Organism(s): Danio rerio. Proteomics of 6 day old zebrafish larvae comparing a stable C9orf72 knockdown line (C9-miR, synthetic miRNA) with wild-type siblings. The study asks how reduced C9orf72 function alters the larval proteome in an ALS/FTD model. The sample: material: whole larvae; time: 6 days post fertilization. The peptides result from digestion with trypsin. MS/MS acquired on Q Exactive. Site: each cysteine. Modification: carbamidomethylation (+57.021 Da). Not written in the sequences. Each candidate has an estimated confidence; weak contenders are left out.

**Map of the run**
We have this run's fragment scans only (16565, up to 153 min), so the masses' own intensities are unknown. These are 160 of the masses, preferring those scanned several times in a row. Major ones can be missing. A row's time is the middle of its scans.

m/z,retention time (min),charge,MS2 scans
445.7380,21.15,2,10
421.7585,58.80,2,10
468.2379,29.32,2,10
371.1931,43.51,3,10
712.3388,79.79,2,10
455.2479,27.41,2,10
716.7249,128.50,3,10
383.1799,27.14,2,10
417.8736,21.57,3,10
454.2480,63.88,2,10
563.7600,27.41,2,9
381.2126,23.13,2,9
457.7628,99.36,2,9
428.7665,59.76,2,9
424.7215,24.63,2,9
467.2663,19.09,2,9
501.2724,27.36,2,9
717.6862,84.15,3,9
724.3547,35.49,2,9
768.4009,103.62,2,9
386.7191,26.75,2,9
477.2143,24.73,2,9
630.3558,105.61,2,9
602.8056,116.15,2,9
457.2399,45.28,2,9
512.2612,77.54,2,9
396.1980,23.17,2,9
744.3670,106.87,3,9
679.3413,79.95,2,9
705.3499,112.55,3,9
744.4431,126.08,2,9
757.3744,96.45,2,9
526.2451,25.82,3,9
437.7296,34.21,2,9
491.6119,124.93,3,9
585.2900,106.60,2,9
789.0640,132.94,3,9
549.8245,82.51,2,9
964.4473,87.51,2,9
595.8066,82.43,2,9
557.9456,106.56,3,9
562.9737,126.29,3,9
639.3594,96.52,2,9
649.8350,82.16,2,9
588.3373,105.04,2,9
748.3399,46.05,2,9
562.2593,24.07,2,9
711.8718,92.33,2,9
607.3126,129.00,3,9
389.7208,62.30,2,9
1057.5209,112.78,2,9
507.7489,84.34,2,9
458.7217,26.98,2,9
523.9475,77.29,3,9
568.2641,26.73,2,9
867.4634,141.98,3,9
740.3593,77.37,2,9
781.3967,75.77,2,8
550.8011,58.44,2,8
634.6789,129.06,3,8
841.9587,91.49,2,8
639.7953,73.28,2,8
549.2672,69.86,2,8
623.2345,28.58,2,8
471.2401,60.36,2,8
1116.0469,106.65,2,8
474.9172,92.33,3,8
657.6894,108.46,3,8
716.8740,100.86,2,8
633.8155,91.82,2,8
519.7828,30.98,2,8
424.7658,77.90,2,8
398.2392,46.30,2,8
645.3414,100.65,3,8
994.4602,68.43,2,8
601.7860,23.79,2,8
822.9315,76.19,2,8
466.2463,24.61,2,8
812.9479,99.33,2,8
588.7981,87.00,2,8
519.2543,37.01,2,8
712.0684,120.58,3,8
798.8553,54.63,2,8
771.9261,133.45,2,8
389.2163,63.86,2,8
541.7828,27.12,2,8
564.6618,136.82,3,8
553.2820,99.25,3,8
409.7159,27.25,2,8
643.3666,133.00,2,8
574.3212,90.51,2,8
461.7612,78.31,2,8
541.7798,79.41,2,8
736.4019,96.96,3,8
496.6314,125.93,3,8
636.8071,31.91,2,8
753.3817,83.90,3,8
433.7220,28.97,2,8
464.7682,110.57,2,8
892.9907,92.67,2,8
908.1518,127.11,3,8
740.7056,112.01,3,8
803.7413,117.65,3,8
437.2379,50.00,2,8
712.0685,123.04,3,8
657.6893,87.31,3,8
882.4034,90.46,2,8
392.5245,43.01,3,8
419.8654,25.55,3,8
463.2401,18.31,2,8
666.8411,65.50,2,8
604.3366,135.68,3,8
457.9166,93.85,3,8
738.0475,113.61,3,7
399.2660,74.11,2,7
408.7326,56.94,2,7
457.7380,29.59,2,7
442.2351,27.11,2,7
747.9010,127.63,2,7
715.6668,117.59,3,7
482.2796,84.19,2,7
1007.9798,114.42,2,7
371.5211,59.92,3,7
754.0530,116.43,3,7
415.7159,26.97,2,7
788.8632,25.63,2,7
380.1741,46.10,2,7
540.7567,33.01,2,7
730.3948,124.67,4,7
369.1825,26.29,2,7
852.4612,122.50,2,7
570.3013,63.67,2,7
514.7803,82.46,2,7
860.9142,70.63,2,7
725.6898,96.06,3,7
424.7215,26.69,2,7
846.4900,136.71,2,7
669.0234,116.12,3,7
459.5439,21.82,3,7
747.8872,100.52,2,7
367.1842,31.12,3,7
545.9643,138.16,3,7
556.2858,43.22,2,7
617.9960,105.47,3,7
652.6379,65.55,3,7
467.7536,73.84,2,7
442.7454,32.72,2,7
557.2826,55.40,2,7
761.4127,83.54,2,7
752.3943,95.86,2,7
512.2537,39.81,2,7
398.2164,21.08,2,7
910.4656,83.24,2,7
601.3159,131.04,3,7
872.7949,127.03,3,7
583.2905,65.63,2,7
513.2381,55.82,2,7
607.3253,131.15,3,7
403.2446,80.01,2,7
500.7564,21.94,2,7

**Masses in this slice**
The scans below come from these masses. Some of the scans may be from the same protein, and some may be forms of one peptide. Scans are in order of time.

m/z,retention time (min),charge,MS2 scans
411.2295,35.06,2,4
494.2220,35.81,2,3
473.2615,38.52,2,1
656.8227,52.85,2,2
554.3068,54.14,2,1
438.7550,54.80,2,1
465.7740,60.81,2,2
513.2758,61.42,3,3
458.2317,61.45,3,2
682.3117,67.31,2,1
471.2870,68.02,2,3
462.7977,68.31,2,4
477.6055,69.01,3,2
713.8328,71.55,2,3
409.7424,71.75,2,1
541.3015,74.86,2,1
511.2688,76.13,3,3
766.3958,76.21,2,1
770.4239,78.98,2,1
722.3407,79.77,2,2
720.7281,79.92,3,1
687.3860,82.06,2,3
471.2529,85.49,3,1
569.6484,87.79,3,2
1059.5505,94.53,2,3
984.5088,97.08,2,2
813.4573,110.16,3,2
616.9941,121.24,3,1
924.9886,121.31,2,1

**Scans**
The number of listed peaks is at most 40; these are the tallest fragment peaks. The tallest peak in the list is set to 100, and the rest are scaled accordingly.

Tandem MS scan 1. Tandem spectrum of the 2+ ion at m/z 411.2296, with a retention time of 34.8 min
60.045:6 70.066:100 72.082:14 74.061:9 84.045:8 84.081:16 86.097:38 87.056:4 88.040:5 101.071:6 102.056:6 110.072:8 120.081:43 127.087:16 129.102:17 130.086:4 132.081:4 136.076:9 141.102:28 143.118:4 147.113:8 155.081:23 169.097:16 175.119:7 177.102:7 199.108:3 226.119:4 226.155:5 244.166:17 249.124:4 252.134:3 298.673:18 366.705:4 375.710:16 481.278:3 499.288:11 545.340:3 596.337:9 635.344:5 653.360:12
Assigned peaks:
m/z 70.066: imm(P)
m/z 141.102: a2
m/z 155.081: internal-PG
m/z 298.673: y6++
m/z 129.102: y1-H2O
m/z 244.166: y2
m/z 169.097: b2
m/z 127.087: internal-PG-CO
m/z 375.710: y8++
m/z 84.081: imm(K-NH3)
m/z 653.360: y7
m/z 499.288: y5
m/z 596.337: y6
m/z 74.061: imm(T)
m/z 147.113: y1
m/z 226.155: y2-H2O
m/z 226.119: b3
m/z 130.086: y1-NH3
m/z 366.705: y8-H2O++
m/z 199.108: internal-TP
m/z 252.134: internal-PGP
m/z 481.278: y5-H2O
First choice: APGPPGTPK - very high
Protein: Titin isoform X4 (ttn.1, A0AC58GHI6)

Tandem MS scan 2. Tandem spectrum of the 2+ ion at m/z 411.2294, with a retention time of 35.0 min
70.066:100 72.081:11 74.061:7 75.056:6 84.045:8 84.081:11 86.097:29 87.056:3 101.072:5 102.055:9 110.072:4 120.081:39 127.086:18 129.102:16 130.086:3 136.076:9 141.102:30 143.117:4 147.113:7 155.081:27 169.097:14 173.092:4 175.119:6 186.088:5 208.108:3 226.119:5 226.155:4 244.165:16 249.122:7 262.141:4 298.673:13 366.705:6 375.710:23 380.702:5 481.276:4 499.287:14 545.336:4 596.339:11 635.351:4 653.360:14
Same precursor as scan 1 and at about the same time. Shared peaks include that scan's b3, y1, y2, y5, y6, y6++, y7 and y8++.
Assigned peaks:
m/z 70.066: imm(P)
m/z 141.102: a2
m/z 155.081: internal-PG
m/z 375.710: y8++
m/z 127.086: internal-PG-CO
m/z 244.165: y2
m/z 129.102: y1-H2O
m/z 653.360: y7
m/z 169.097: b2
m/z 499.287: y5
m/z 298.673: y6++
m/z 596.339: y6
m/z 84.081: imm(K-NH3)
m/z 147.113: y1
m/z 74.061: imm(T)
m/z 366.705: y8-H2O++
m/z 226.119: b3
m/z 635.351: y7-H2O
m/z 481.276: y5-H2O
m/z 226.155: y2-H2O
m/z 130.086: y1-NH3
m/z 208.108: b3-H2O
First choice: APGPPGTPK - very high
Protein: Titin isoform X4 (ttn.1, A0AC58GHI6)

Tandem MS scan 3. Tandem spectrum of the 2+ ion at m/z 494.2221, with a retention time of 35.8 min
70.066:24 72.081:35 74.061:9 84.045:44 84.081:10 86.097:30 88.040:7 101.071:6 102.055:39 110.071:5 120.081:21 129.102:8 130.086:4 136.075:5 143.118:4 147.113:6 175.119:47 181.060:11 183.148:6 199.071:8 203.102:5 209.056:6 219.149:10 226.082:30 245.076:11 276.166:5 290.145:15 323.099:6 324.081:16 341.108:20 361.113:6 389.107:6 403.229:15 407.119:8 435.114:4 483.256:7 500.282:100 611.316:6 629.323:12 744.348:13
Assigned peaks:
m/z 500.282: y4
m/z 175.119: y1
m/z 84.045: imm(E-H2O)
m/z 102.055: a1
m/z 86.097: imm(L/I)
m/z 226.082: b2-H2O
m/z 70.066: imm(P)
m/z 341.108: b3-H2O
m/z 290.145: y2
m/z 403.229: y3
m/z 744.348: y6
m/z 629.323: y5
m/z 245.076: internal-DE
m/z 88.040: imm(D)
m/z 483.256: y4-NH3
m/z 611.316: y5-H2O
First choice: ENDEPLDR - very high
Protein: Titin isoform X4 (ttn.1, A0AC58GHI6)

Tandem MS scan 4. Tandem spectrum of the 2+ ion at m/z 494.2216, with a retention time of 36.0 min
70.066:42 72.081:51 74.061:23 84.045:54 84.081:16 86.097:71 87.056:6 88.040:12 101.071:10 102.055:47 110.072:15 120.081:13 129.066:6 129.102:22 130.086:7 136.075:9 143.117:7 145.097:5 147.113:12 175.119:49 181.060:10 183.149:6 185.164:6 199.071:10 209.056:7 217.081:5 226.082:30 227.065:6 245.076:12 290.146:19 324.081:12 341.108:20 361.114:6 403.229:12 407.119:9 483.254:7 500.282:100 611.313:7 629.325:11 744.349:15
The same precursor as scan 3 and at about the same time. Recurring here: that scan's y1, y2, y3, y4, y5 and y6.
Assigned peaks:
m/z 500.282: y4
m/z 86.097: imm(L/I)
m/z 84.045: imm(E-H2O)
m/z 175.119: y1
m/z 102.055: a1
m/z 70.066: imm(P)
m/z 226.082: b2-H2O
m/z 341.108: b3-H2O
m/z 290.146: y2
m/z 744.349: y6
m/z 403.229: y3
m/z 245.076: internal-DE
m/z 88.040: imm(D)
m/z 629.325: y5
m/z 483.254: y4-NH3
m/z 611.313: y5-H2O
m/z 87.056: imm(N)
m/z 227.065: b2-NH3
m/z 217.081: internal-DE-CO
First choice: ENDEPLDR - very high
Protein: Titin isoform X4 (ttn.1, A0AC58GHI6)

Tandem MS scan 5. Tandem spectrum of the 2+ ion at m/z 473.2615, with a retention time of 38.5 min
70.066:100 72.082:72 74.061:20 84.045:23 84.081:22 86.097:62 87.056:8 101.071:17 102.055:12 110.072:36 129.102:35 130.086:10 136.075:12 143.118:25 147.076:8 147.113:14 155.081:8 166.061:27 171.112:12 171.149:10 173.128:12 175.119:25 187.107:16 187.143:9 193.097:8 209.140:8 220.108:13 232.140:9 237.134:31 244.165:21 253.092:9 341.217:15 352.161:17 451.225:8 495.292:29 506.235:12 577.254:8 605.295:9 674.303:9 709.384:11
Assigned peaks:
m/z 70.066: imm(P)
m/z 72.082: imm(V)
m/z 110.072: imm(H)
m/z 129.102: y1-H2O
m/z 237.134: b2
m/z 495.292: y5
m/z 84.081: imm(K-NH3)
m/z 244.165: y2
m/z 352.161: b3
m/z 341.217: y3
m/z 147.113: y1
m/z 709.384: y7
m/z 130.086: y1-NH3
m/z 253.092: internal-HD
m/z 209.140: a2
m/z 155.081: internal-PG
m/z 451.225: b4
First choice: VHDVPGPPK - very high
Protein: Titin isoform X4 (ttn.1, A0AC58GHI6)

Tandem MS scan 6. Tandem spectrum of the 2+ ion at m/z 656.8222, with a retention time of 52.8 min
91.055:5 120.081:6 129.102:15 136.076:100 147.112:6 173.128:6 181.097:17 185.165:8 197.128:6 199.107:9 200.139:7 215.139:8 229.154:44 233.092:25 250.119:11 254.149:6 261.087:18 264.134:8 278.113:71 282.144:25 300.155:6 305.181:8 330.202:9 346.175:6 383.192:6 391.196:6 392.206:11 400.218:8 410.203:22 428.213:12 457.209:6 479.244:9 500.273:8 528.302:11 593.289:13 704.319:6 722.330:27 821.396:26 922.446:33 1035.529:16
Assigned peaks:
m/z 136.076: imm(Y)
m/z 278.113: b2
m/z 922.446: y9
m/z 722.330: y7
m/z 821.396: y8
m/z 261.087: b2-NH3
m/z 1035.529: y10
m/z 129.102: y1-H2O
m/z 593.289: y6
m/z 250.119: a2
m/z 479.244: y5
m/z 305.181: y3
m/z 215.139: internal-LT
m/z 704.319: y7-H2O
m/z 197.128: internal-LT-H2O
m/z 147.112: y1
m/z 391.196: b3
First choice: YNLTVENSSGTK - very high
Protein: Titin isoform X4 (ttn.1, A0AC58GHI6)

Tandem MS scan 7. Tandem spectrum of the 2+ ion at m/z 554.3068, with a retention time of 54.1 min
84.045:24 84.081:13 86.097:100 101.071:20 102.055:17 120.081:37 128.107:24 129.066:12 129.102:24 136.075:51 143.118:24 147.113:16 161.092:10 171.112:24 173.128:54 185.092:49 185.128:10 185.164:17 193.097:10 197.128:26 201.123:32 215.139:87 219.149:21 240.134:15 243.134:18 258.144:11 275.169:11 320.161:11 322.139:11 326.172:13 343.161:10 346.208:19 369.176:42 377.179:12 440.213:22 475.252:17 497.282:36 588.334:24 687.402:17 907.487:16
Assigned peaks:
m/z 86.097: imm(L/I)
m/z 173.128: a2
m/z 136.075: imm(Y)
m/z 201.123: b2
m/z 129.102: y1-H2O
m/z 84.045: imm(E-H2O)
m/z 588.334: y5
m/z 101.071: imm(Q)
m/z 346.208: y3
m/z 687.402: y6
m/z 102.055: imm(E)
m/z 475.252: y4
m/z 147.113: y1
m/z 907.487: y8
m/z 240.134: b3-H2O
m/z 84.081: imm(K-NH3)
m/z 258.144: b3
m/z 322.139: internal-TGY
m/z 275.169: y2
m/z 320.161: internal-GYV
First choice: VTGYVIEAQK - very high
Protein: Titin isoform X4 (ttn.1, A0AC58GHI6)

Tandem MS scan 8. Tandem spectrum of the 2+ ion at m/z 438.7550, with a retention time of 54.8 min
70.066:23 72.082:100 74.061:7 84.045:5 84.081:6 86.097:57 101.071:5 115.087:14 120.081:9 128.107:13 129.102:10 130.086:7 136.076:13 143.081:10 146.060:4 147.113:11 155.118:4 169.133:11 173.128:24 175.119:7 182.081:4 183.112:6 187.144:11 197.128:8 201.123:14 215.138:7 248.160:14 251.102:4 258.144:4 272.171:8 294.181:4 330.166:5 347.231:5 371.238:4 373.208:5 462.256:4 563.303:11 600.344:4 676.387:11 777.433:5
Assigned peaks:
m/z 72.082: imm(V)
m/z 86.097: imm(L/I)
m/z 173.128: a2
m/z 248.160: y2
m/z 201.123: b2
m/z 147.113: y1
m/z 187.144: internal-TL-CO
m/z 563.303: y5
m/z 676.387: y6
m/z 129.102: y1-H2O
m/z 197.128: internal-TL-H2O
m/z 74.061: imm(T)
m/z 130.086: y1-NH3
m/z 215.138: internal-TL
m/z 84.081: imm(K-NH3)
m/z 183.112: b2-H2O
m/z 777.433: y7
m/z 330.166: internal-LTD
m/z 347.231: y3
m/z 462.256: y4
First choice: VTLTDVTK - low; or VTITDVTK - low
Mass alone cannot separate the I and L versions.
Protein: Titin isoform X4 (ttn.1, A0AC58GHI6)

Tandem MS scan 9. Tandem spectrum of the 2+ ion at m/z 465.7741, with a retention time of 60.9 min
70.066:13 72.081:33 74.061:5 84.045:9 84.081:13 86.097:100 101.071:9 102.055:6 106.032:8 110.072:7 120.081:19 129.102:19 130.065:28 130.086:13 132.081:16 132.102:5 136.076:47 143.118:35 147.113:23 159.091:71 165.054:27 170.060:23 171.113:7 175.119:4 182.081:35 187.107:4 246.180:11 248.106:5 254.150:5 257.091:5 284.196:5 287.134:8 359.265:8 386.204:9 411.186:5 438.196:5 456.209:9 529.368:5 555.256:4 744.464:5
Assigned peaks:
m/z 86.097: imm(L/I)
m/z 159.091: imm(W)
m/z 143.118: internal-AV-CO
m/z 72.081: imm(V)
m/z 147.113: y1
m/z 129.102: y1-H2O
m/z 130.086: y1-NH3
m/z 84.081: imm(K-NH3)
m/z 246.180: y2
m/z 101.071: imm(Q)
m/z 84.045: imm(Q-NH3)
m/z 386.204: internal-SQAV
m/z 287.134: internal-SQA
m/z 359.265: y3
m/z 171.113: internal-AV
m/z 744.464: y7
m/z 529.368: y5
m/z 284.196: internal-AVI
m/z 555.256: b5-NH3
First choice: WSQAVIVK - very high
Protein: Titin isoform X4 (ttn.1, A0AC58GHI6)

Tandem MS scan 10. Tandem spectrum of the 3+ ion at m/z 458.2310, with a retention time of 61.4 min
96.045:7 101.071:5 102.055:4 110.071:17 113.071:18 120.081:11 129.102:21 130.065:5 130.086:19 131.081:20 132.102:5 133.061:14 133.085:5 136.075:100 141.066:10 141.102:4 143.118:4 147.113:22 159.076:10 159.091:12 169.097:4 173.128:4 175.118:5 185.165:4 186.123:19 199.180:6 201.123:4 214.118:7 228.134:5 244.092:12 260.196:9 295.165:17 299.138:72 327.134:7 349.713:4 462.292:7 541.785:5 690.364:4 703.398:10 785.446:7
Assigned peaks:
m/z 147.113: y1
m/z 129.102: y1-H2O
m/z 131.081: a2
m/z 130.086: y1-NH3
m/z 110.071: imm(H)
m/z 159.091: imm(W)
m/z 159.076: b2
m/z 141.066: b2-H2O
m/z 260.196: y2
m/z 462.292: y4
m/z 785.446: y7
m/z 101.071: imm(Q)
m/z 541.785: y9-NH3++
m/z 349.713: y6++
First choice: GTDQWSHVTTIK - high
Protein: Titin isoform X4 (ttn.1, A0AC58GHI6)

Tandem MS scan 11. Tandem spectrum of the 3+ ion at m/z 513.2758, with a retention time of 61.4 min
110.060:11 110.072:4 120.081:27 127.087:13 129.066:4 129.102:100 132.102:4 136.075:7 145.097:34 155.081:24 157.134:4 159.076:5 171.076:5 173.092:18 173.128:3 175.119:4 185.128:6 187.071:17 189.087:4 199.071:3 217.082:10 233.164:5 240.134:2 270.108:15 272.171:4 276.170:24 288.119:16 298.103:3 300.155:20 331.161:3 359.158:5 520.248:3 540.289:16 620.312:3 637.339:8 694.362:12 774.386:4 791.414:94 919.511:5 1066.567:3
Assigned peaks:
m/z 791.414: y8
m/z 145.097: a2
m/z 120.081: imm(F)
m/z 155.081: b2-H2O
m/z 276.170: internal-FK
m/z 300.155: internal-DAL
m/z 173.092: b2
m/z 187.071: internal-DA
m/z 288.119: b3
m/z 540.289: y5
m/z 270.108: b3-H2O
m/z 694.362: y7
m/z 217.082: internal-TD
m/z 637.339: y6
m/z 185.128: internal-AL
m/z 159.076: internal-DA-CO
m/z 359.158: b4
m/z 919.511: y9
m/z 175.119: y1
m/z 157.134: internal-AL-CO
m/z 272.171: y2
m/z 774.386: y8-NH3
m/z 189.087: internal-TD-CO
m/z 520.248: internal-PGPPGN
m/z 1066.567: y10
m/z 199.071: internal-TD-H2O
m/z 331.161: a4
m/z 620.312: y6-NH3
First choice: ATDALFKPGPPGNPR - very high
Protein: Titin isoform X4 (ttn.1, A0AC58GHI6)

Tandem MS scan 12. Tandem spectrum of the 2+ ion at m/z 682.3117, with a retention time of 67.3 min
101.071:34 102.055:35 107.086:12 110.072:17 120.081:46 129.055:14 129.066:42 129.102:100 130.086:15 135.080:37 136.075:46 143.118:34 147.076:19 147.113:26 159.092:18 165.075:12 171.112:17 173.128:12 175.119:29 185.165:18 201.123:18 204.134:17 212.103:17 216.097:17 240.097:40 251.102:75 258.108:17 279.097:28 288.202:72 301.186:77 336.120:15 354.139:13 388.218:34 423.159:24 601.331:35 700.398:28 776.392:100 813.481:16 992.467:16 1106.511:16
Assigned peaks:
m/z 776.392: y6
m/z 288.202: y2
m/z 120.081: imm(F)
m/z 240.097: b2-H2O
m/z 102.055: a1
m/z 101.071: imm(Q)
m/z 175.119: y1
m/z 258.108: b2
m/z 992.467: y8
m/z 1106.511: y9
m/z 354.139: b3-H2O
First choice: EQNSEPEFDLR - very high
Protein: Titin isoform X4 (ttn.1, A0AC58GHI6)

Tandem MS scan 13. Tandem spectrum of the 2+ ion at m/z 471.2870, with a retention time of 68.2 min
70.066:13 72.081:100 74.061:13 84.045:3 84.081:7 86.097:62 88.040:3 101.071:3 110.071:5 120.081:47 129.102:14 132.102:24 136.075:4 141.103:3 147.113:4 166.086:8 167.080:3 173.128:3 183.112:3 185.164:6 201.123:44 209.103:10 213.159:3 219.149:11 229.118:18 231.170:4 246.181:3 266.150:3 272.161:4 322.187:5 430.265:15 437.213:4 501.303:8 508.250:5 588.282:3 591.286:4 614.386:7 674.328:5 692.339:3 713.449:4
Assigned peaks:
m/z 72.081: imm(V)
m/z 86.097: imm(L/I)
m/z 201.123: a2
m/z 229.118: b2
m/z 430.265: y4
m/z 129.102: y1-H2O
m/z 70.066: imm(P)
m/z 501.303: y5
m/z 614.386: y6
m/z 84.081: imm(K-NH3)
m/z 185.164: internal-LV-CO
m/z 713.449: y7
m/z 147.113: y1
m/z 213.159: internal-LV
m/z 88.040: a1
m/z 246.181: y2
First choice: DLVIAPSVK - very high
Protein: Titin isoform X4 (ttn.1, A0AC58GHI6)

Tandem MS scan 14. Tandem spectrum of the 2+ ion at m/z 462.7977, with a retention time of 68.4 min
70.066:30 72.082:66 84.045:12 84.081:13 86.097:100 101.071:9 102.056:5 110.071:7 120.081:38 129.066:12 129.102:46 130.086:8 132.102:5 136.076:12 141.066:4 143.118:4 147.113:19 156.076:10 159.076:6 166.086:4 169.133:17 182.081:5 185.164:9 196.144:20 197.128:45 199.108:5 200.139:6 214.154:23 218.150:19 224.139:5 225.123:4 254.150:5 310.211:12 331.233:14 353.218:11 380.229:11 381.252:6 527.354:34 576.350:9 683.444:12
Assigned peaks:
m/z 86.097: imm(L/I)
m/z 72.082: imm(V)
m/z 129.102: y1-H2O
m/z 197.128: internal-VP
m/z 527.354: y5
m/z 70.066: imm(P)
m/z 214.154: a2
m/z 218.150: y2
m/z 147.113: y1
m/z 169.133: internal-VP-CO
m/z 331.233: y3
m/z 84.081: imm(K-NH3)
m/z 310.211: internal-PVI
m/z 84.045: imm(Q-NH3)
m/z 683.444: y7
m/z 380.229: b4-H2O
m/z 353.218: internal-GVPV
m/z 101.071: a1
m/z 576.350: b6-H2O
m/z 130.086: y1-NH3
m/z 381.252: internal-PVIA
m/z 200.139: y2-H2O
m/z 254.150: internal-GVP
m/z 224.139: b2-H2O
m/z 225.123: b2-NH3
First choice: QIGVPVIAK - very high
Protein: Titin isoform X4 (ttn.1, A0AC58GHI6)

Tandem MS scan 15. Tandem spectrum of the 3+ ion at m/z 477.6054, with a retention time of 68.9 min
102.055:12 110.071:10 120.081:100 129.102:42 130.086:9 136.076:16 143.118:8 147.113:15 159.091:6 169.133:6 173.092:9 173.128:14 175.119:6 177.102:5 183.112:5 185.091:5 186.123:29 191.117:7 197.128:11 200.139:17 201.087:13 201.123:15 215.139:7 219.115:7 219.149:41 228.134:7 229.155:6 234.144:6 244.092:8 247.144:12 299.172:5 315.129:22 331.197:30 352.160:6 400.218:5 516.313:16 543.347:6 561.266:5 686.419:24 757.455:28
Assigned peaks:
m/z 120.081: imm(F)
m/z 129.102: y1-H2O
m/z 219.149: a2
m/z 331.197: y3
m/z 186.123: internal-GK
m/z 757.455: y8
m/z 686.419: y7
m/z 315.129: internal-AEN
m/z 200.139: internal-NI-CO
m/z 516.313: y5
m/z 147.113: y1
m/z 201.087: internal-AE
m/z 247.144: b2
m/z 102.055: imm(E)
m/z 130.086: y1-NH3
m/z 173.092: internal-AE-CO
m/z 244.092: internal-EN
m/z 228.134: internal-NI
m/z 234.144: y2
m/z 299.172: internal-NIA
m/z 185.091: internal-PS
m/z 561.266: b5
First choice: VFAENIAGIGKPSK - very high
Protein: Titin isoform X4 (ttn.1, A0AC58GHI6)

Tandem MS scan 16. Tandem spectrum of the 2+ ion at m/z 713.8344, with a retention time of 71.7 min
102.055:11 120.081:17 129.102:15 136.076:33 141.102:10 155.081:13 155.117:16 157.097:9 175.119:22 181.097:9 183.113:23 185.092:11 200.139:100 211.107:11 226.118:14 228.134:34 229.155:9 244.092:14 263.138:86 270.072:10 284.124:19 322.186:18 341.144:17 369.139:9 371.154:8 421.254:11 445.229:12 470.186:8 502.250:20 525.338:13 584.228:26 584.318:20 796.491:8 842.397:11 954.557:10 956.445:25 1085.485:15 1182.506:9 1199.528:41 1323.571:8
Assigned peaks:
m/z 200.139: a2
m/z 263.138: internal-YV
m/z 1199.528: y9
m/z 228.134: b2
m/z 136.076: imm(Y)
m/z 956.445: y7
m/z 175.119: y1
m/z 584.318: y4
m/z 322.186: y2
m/z 120.081: imm(F)
m/z 1085.485: y8
m/z 244.092: internal-NE
m/z 102.055: imm(E)
m/z 842.397: y6
m/z 211.107: b2-NH3
m/z 421.254: y3
m/z 1182.506: y9-NH3
First choice: NLNENEEYVFR - very high
Protein: Titin isoform X4 (ttn.1, A0AC58GHI6)

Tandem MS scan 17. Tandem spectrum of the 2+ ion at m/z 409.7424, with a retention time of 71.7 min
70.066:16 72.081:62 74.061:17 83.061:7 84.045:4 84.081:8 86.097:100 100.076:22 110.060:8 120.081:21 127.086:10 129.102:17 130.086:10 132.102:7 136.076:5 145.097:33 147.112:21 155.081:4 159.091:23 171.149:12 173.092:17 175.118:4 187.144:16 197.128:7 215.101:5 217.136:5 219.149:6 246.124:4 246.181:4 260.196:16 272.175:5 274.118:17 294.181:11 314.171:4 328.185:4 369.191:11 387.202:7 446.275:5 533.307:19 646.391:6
Assigned peaks:
m/z 86.097: imm(L/I)
m/z 145.097: a2
m/z 159.091: imm(W)
m/z 147.112: y1
m/z 533.307: y4
m/z 173.092: b2
m/z 74.061: imm(T)
m/z 274.118: internal-SW
m/z 129.102: y1-H2O
m/z 260.196: y2
m/z 369.191: internal-ISW-H2O
m/z 130.086: y1-NH3
m/z 84.081: imm(K-NH3)
m/z 387.202: internal-ISW
m/z 646.391: y5
m/z 446.275: y3
m/z 155.081: b2-H2O
m/z 246.124: internal-SW-CO
First choice: ATISWIK - very high
Protein: Titin isoform X4 (ttn.1, A0AC58GHI6)

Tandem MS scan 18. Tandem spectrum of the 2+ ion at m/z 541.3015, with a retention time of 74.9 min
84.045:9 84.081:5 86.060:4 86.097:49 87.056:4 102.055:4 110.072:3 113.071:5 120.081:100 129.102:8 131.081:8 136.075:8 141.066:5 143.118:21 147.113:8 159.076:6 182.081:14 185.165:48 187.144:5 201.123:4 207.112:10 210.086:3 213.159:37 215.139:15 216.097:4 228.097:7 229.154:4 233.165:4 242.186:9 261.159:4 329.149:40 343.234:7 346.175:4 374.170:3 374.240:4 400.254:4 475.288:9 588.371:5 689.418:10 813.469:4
Assigned peaks:
m/z 120.081: imm(F)
m/z 86.097: imm(L/I)
m/z 215.139: internal-TI
m/z 689.418: y6
m/z 242.186: y2-H2O
m/z 475.288: y4
m/z 147.113: y1
m/z 131.081: a2
m/z 129.102: y1-H2O
m/z 228.097: b3-H2O
m/z 159.076: b2
m/z 84.081: imm(K-NH3)
m/z 187.144: internal-TI-CO
m/z 588.371: y5
m/z 141.066: b2-H2O
m/z 87.056: imm(N)
m/z 216.097: internal-TN
m/z 374.240: y3
First choice: GTSFTITNLK - high
Protein: Titin isoform X4 (ttn.1, A0AC58GHI6)

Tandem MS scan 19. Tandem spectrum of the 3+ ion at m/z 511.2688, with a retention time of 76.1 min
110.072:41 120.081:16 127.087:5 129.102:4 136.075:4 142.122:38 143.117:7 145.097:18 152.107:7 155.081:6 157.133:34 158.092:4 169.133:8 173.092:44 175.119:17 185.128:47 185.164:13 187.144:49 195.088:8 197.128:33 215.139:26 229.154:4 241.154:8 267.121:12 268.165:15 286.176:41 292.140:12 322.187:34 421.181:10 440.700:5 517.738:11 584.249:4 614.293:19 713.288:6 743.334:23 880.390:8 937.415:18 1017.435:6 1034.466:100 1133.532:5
Assigned peaks:
m/z 1034.466: y8
m/z 187.144: a2
m/z 185.128: internal-AL
m/z 173.092: internal-TA
m/z 286.176: b3
m/z 110.072: imm(H)
m/z 322.187: y2
m/z 157.133: internal-AL-CO
m/z 197.128: b2-H2O
m/z 215.139: b2
m/z 743.334: y5
m/z 614.293: y4
m/z 937.415: y7
m/z 145.097: internal-TA-CO
m/z 175.119: y1
m/z 120.081: imm(F)
m/z 268.165: b3-H2O
m/z 292.140: internal-PGH
m/z 517.738: y8++
m/z 421.181: internal-PGHE
m/z 880.390: y6
m/z 195.088: internal-GH
m/z 713.288: internal-PGHEYE
m/z 1017.435: y8-NH3
m/z 155.081: internal-PG
m/z 440.700: y6++
m/z 1133.532: y9
m/z 127.087: internal-PG-CO
m/z 158.092: y1-NH3
m/z 136.075: imm(Y)
m/z 584.249: internal-PGHEY
First choice: ITALVPGHEYEFR - very high
Protein: Titin isoform X4 (ttn.1, A0AC58GHI6)

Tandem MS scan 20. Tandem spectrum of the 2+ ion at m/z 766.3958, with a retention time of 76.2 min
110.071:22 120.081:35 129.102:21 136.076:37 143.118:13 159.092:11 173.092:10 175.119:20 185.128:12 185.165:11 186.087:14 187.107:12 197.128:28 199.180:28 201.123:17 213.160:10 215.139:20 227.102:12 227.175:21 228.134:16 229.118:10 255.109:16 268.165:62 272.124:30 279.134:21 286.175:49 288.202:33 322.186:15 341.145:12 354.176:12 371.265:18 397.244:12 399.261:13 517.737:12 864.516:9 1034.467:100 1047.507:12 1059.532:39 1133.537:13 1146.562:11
Same neutral mass as scan 19, in a different charge state and at about the same time. Recurring here: scan 19's b2, b3, y1, y2, y8, y8++ and y9.
Assigned peaks:
m/z 1034.467: y8
m/z 268.165: b3-H2O
m/z 286.175: b3
m/z 136.076: imm(Y)
m/z 120.081: imm(F)
m/z 197.128: b2-H2O
m/z 110.071: imm(H)
m/z 215.139: b2
m/z 175.119: y1
m/z 371.265: a4
m/z 322.186: y2
m/z 399.261: b4
m/z 1133.537: y9
m/z 517.737: y8++
m/z 185.128: internal-AL
m/z 185.165: internal-LV-CO
m/z 173.092: internal-TA
m/z 213.160: internal-LV
First choice: ITALVPGHEYEFR - very high
Protein: Titin isoform X4 (ttn.1, A0AC58GHI6)

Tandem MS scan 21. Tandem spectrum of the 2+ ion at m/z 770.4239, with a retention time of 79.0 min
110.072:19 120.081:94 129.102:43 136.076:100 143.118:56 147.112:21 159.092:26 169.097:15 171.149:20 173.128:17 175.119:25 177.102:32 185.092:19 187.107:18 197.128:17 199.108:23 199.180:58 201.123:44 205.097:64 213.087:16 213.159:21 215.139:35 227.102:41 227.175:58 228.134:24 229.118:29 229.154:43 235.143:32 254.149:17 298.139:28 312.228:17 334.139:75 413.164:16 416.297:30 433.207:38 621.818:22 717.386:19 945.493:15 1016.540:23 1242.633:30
Assigned peaks:
m/z 199.180: a2
m/z 227.175: b2
m/z 129.102: y1-H2O
m/z 1242.633: y11
m/z 416.297: y3
m/z 298.139: internal-APE
m/z 1016.540: y9
m/z 621.818: y11++
m/z 147.112: y1
m/z 717.386: y6
m/z 413.164: internal-PEAD
m/z 945.493: y8
First choice: LIAPEADLDADLRK - very high
Protein: Titin isoform X4 (ttn.1, A0AC58GHI6)

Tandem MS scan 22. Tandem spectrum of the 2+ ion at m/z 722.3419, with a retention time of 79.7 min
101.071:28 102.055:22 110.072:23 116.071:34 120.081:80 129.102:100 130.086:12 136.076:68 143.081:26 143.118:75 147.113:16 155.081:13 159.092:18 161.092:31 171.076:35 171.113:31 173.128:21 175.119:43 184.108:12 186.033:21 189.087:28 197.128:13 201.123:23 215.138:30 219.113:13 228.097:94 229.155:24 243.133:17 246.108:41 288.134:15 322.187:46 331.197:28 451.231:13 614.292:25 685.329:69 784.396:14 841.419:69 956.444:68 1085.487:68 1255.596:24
Assigned peaks:
m/z 228.097: b3-H2O
m/z 120.081: imm(F)
m/z 143.118: internal-GL-CO
m/z 841.419: y7
m/z 685.329: y5
m/z 1085.487: y9
m/z 136.076: imm(Y)
m/z 956.444: y8
m/z 322.187: y2
m/z 175.119: y1
m/z 246.108: b3
m/z 171.076: b2-H2O
m/z 171.113: internal-GL
m/z 161.092: a2
m/z 215.138: internal-LE-CO
m/z 189.087: b2
m/z 614.292: y4
m/z 1255.596: y11
m/z 102.055: imm(E)
m/z 243.133: internal-LE
m/z 784.396: y6
m/z 451.231: y3
First choice: STGLEDGVAYEFR - very high
Protein: Titin isoform X4 (ttn.1, A0AC58GHI6)

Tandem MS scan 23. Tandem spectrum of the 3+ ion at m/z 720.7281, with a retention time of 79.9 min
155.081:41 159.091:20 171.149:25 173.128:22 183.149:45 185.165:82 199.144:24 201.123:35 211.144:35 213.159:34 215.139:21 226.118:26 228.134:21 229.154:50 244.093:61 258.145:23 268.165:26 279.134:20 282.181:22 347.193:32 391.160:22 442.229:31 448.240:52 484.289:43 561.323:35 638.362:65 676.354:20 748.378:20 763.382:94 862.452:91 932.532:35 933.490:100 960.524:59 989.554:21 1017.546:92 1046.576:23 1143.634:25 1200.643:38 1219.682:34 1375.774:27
Assigned peaks:
m/z 933.490: y9
m/z 763.382: y7
m/z 1017.546: b10
m/z 862.452: y8
m/z 185.165: a2
m/z 638.362: b6
m/z 960.524: b9
m/z 448.240: y4
m/z 183.149: internal-PL-CO
m/z 484.289: b4
m/z 155.081: internal-PG
m/z 1200.643: y12
m/z 561.323: y5
m/z 211.144: internal-PL
m/z 932.532: a9
m/z 213.159: b2
m/z 347.193: y3
m/z 226.118: internal-PQ
m/z 268.165: internal-GPL
m/z 1143.634: y11
m/z 258.145: y2-H2O
m/z 1046.576: y10
m/z 282.181: internal-PLA
m/z 215.139: internal-IT
m/z 989.554: a10
m/z 676.354: y6
First choice: VLDRPGPPQGPLAVSDITAEK - very high
Protein: Titin isoform X4 (ttn.1, A0AC58GHI6)

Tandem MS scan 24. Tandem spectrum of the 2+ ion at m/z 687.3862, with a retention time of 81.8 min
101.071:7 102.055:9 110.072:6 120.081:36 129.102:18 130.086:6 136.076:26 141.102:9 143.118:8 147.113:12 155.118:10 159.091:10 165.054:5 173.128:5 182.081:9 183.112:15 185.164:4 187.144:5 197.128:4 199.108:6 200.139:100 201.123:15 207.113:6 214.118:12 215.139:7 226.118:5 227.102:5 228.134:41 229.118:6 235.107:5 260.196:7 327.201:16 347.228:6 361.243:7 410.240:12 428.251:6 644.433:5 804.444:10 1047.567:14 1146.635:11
Assigned peaks:
m/z 200.139: a2
m/z 228.134: b2
m/z 129.102: y1-H2O
m/z 327.201: b3
m/z 201.123: internal-VT
m/z 183.112: internal-VT-H2O
m/z 1047.567: y10
m/z 147.113: y1
m/z 1146.635: y11
m/z 804.444: y7
m/z 102.055: imm(E)
m/z 215.139: internal-IT
m/z 130.086: y1-NH3
m/z 347.228: y3
m/z 428.251: internal-NITV
m/z 187.144: internal-IT-CO
m/z 173.128: internal-VT-CO
m/z 197.128: internal-IT-H2O
First choice: NIVGSVTENITVK - high
Protein: Titin isoform X4 (ttn.1, A0AC58GHI6)

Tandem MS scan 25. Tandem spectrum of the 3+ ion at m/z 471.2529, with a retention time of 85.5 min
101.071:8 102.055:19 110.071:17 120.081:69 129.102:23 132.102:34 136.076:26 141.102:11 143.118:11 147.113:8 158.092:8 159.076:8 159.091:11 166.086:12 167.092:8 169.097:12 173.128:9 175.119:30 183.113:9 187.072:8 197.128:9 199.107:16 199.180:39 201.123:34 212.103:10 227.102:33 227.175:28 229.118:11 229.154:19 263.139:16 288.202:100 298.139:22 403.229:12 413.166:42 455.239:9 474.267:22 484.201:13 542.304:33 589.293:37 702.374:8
Relative to scan 21, this peptide measures about 128.10 Da lighter. Recurring here: that scan's b2. Shifted by that mass: that scan's y3 to 288.202 (y2 here), y6 to 589.293 (y5 here).
Assigned peaks:
m/z 288.202: y2
m/z 413.166: internal-PEAD
m/z 199.180: a2
m/z 589.293: y5
m/z 175.119: y1
m/z 227.175: b2
m/z 298.139: internal-APE
m/z 474.267: y4
m/z 102.055: imm(E)
m/z 403.229: y3
m/z 702.374: y6
m/z 158.092: y1-NH3
First choice: LIAPEADLDADLR - very high
Protein: Titin isoform X4 (ttn.1, A0AC58GHI6)

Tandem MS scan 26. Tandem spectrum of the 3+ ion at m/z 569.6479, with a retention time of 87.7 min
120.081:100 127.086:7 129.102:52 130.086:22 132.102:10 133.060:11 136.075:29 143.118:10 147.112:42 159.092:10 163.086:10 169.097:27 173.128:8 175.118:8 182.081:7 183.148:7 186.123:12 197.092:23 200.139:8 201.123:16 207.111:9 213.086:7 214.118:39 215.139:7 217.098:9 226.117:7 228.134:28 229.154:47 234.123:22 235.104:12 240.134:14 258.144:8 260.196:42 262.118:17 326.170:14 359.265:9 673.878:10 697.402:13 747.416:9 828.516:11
Assigned peaks:
m/z 120.081: imm(F)
m/z 129.102: y1-H2O
m/z 147.112: y1
m/z 260.196: y2
m/z 214.118: b2
m/z 228.134: internal-LN
m/z 197.092: b2-NH3
m/z 130.086: y1-NH3
m/z 234.123: internal-NF-CO
m/z 262.118: internal-NF
m/z 240.134: internal-KE-H2O
m/z 186.123: a2
m/z 828.516: y7
m/z 673.878: y12++
m/z 747.416: y13++
m/z 359.265: y3
m/z 200.139: internal-LN-CO
m/z 258.144: internal-KE
First choice: VNFSSTDKELNLVIK - high
Protein: Titin isoform X4 (ttn.1, A0AC58GHI6)

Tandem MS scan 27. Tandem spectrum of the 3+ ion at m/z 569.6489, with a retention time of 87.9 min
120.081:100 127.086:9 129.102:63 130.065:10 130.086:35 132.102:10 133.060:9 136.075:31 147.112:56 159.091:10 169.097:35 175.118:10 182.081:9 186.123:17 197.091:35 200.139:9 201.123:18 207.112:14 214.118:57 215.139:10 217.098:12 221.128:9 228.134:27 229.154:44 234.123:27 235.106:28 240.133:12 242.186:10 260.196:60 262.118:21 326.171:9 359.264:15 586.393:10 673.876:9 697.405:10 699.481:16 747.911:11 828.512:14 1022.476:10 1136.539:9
Same precursor as scan 26 and at about the same time. Shared peaks include scan 26's b2, y1, y2, y3, y7 and y12++.
Assigned peaks:
m/z 120.081: imm(F)
m/z 129.102: y1-H2O
m/z 260.196: y2
m/z 214.118: b2
m/z 147.112: y1
m/z 130.086: y1-NH3
m/z 197.091: b2-NH3
m/z 235.106: internal-FS
m/z 234.123: internal-NF-CO
m/z 228.134: internal-LN
m/z 262.118: internal-NF
m/z 186.123: a2
m/z 699.481: y6
m/z 359.264: y3
m/z 207.112: internal-FS-CO
m/z 828.512: y7
m/z 217.098: internal-FS-H2O
m/z 242.186: y2-H2O
m/z 586.393: y5
m/z 200.139: internal-LN-CO
m/z 673.876: y12++
First choice: VNFSSTDKELNLVIK - very high
Protein: Titin isoform X4 (ttn.1, A0AC58GHI6)

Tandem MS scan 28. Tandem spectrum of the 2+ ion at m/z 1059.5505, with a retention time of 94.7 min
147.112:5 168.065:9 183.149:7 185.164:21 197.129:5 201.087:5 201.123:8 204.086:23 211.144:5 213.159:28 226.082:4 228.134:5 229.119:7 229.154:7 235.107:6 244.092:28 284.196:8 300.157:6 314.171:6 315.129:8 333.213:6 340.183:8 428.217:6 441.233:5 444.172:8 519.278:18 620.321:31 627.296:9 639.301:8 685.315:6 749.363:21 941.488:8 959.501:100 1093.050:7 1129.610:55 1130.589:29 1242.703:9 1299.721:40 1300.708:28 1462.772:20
Assigned peaks:
m/z 959.501: y9
m/z 1129.610: y11
m/z 1299.721: y13
m/z 620.321: y6
m/z 213.159: b2
m/z 244.092: internal-EN
m/z 185.164: a2
m/z 749.363: y7
m/z 1462.772: y14
m/z 519.278: y5
m/z 1242.703: y12
m/z 627.296: internal-PIETGE
m/z 639.301: b6-NH3
m/z 315.129: internal-AEN
m/z 444.172: internal-AENE
m/z 941.488: y9-H2O
m/z 284.196: b3
m/z 340.183: internal-PIE
m/z 229.154: y2-NH3
m/z 183.149: internal-LP-CO
m/z 333.213: y3
m/z 314.171: internal-LAE
m/z 441.233: internal-PIET
m/z 201.087: internal-AE
m/z 147.112: y1
m/z 211.144: internal-LP
m/z 228.134: internal-GIG
m/z 226.082: internal-EN-H2O
First choice: VLAENEYGIGLPIETGESVK - very high
Protein: Titin isoform X4 (ttn.1, A0AC58GHI6)

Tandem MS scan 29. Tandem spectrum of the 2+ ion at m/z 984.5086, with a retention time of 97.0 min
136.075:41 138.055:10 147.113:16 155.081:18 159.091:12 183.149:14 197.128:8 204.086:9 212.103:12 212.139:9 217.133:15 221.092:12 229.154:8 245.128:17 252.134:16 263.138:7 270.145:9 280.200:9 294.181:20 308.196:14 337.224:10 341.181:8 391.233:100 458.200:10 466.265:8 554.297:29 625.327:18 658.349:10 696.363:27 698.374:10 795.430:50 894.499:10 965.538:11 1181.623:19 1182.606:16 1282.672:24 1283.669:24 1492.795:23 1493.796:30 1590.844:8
Assigned peaks:
m/z 391.233: y3
m/z 795.430: y7
m/z 136.075: imm(Y)
m/z 1493.796: y14 isotope
m/z 554.297: y4
m/z 696.363: y6
m/z 1283.669: y12 isotope
m/z 1282.672: y12
m/z 1492.795: y14
m/z 294.181: y2
m/z 1181.623: y11
m/z 625.327: y5
m/z 155.081: internal-GP
m/z 245.128: internal-PF
m/z 252.134: internal-GPP
m/z 147.113: y1
m/z 217.133: internal-PF-CO
m/z 308.196: internal-PPI
m/z 221.092: b2
m/z 965.538: y9
m/z 458.200: b5-H2O
m/z 894.499: y8
m/z 698.374: y13++
First choice: YGTGPPITSEAVVAAYPFK - very high
Protein: Titin isoform X4 (ttn.1, A0AC58GHI6)

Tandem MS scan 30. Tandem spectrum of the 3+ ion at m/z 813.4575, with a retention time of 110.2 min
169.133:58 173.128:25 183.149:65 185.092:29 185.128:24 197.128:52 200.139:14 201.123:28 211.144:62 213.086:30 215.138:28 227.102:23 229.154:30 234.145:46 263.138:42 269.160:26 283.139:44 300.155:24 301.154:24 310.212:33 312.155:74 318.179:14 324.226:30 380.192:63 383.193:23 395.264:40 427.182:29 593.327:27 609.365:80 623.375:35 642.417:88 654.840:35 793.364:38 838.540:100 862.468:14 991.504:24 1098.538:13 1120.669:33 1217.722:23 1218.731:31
Assigned peaks:
m/z 838.540: y8
m/z 642.417: y6
m/z 609.365: y12++
m/z 312.155: internal-DPV
m/z 380.192: internal-PPGQ
m/z 234.145: y2
m/z 283.139: internal-PGQ
m/z 395.264: internal-PLLA
m/z 623.375: internal-PLLALD
m/z 310.212: internal-PVL
m/z 1120.669: y11
m/z 1218.731: y12 isotope
m/z 324.226: internal-PLL
m/z 427.182: internal-DPVD
m/z 215.138: y4-NH3++
m/z 593.327: b6-H2O
m/z 300.155: internal-ALD
m/z 1217.722: y12
First choice: ASEPLLALDPVDPPGQPVPVLVSK - low
Protein: Titin isoform X4 (ttn.1, A0AC58GHI6), if the peptide is right

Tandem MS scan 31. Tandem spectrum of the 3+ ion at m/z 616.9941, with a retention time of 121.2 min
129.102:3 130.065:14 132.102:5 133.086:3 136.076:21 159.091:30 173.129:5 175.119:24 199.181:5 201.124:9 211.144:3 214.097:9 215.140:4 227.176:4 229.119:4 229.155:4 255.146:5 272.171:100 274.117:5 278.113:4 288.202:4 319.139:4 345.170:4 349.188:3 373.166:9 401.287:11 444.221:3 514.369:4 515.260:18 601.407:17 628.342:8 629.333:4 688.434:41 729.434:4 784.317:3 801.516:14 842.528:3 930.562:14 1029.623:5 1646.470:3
Assigned peaks:
m/z 688.434: y6
m/z 159.091: imm(W)
m/z 175.119: y1
m/z 601.407: y5
m/z 930.562: y8
m/z 801.516: y7
m/z 401.287: y3
m/z 1029.623: y9
m/z 288.202: y2
m/z 514.369: y4
First choice: ETTSQSWVELSSLIIR - very high
Protein: Titin isoform X4 (ttn.1, A0AC58GHI6)

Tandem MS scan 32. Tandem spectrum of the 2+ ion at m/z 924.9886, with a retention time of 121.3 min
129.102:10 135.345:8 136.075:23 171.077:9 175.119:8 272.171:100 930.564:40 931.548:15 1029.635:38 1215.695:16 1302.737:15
Same neutral mass as scan 31, in a different charge state and at about the same time. The peaks in common include scan 31's y1, y8 and y9.
Assigned peaks:
m/z 930.564: y8
m/z 1029.635: y9
m/z 1215.695: y10
m/z 1302.737: y11
m/z 175.119: y1
First choice: ETTSQSWVELSSLIIR - high
Protein: Titin isoform X4 (ttn.1, A0AC58GHI6)

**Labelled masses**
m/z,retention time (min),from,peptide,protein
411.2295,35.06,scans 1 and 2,APGPPGTPK,ttn.1
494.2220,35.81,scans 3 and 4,ENDEPLDR,ttn.1
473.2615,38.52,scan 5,VHDVPGPPK,ttn.1
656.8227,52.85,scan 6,YNLTVENSSGTK,ttn.1
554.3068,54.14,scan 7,VTGYVIEAQK,ttn.1
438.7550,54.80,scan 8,VTLTDVTK (I or L uncertain),ttn.1
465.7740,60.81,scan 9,WSQAVIVK,ttn.1
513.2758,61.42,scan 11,ATDALFKPGPPGNPR,ttn.1
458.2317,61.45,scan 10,GTDQWSHVTTIK,ttn.1
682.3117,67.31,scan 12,EQNSEPEFDLR,ttn.1
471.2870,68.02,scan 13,DLVIAPSVK,ttn.1
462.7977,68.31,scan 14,QIGVPVIAK,ttn.1
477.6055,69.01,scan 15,VFAENIAGIGKPSK,ttn.1
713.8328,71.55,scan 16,NLNENEEYVFR,ttn.1
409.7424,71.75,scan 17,ATISWIK,ttn.1
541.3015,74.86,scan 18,GTSFTITNLK,ttn.1
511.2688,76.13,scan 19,ITALVPGHEYEFR,ttn.1
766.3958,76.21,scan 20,ITALVPGHEYEFR,ttn.1
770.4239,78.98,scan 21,LIAPEADLDADLRK,ttn.1
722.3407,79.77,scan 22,STGLEDGVAYEFR,ttn.1
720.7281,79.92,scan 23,VLDRPGPPQGPLAVSDITAEK,ttn.1
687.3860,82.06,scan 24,NIVGSVTENITVK,ttn.1
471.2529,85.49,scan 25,LIAPEADLDADLR,ttn.1
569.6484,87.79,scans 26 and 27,VNFSSTDKELNLVIK,ttn.1
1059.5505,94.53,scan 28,VLAENEYGIGLPIETGESVK,ttn.1
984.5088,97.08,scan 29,YGTGPPITSEAVVAAYPFK,ttn.1
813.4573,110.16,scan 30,ASEPLLALDPVDPPGQPVPVLVSK (uncertain),"ttn.1, if the peptide is right"
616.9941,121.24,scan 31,ETTSQSWVELSSLIIR,ttn.1
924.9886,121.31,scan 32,ETTSQSWVELSSLIIR,ttn.1

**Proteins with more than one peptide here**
- Scans 1, 2, 3, 4, 5, 6, 7, 8, 9, 10, 11, 12, 13, 14, 15, 16, 17, 18, 19, 20, 21, 22, 23, 24, 25, 26, 27, 28, 29, 31 and 32: 26 peptides of Titin isoform X4 (ttn.1, A0AC58GHI6). These scans cover residues 15260-15267, 15285-15294, 15296-15307, 15315-15325, 15347-15357, 15431-15452, 15489-15504, 15528-15555, 15609-15635, 15840-15860, 16005-16017, 16038-16052, 16104-16113, 16146-16159, 16188-16195, 16220-16231, 16316-16335, 16386-16393, 16425-16442, 16468-16474 and 16485-16499 of its 27519 residues. Scan 30 may belong here too.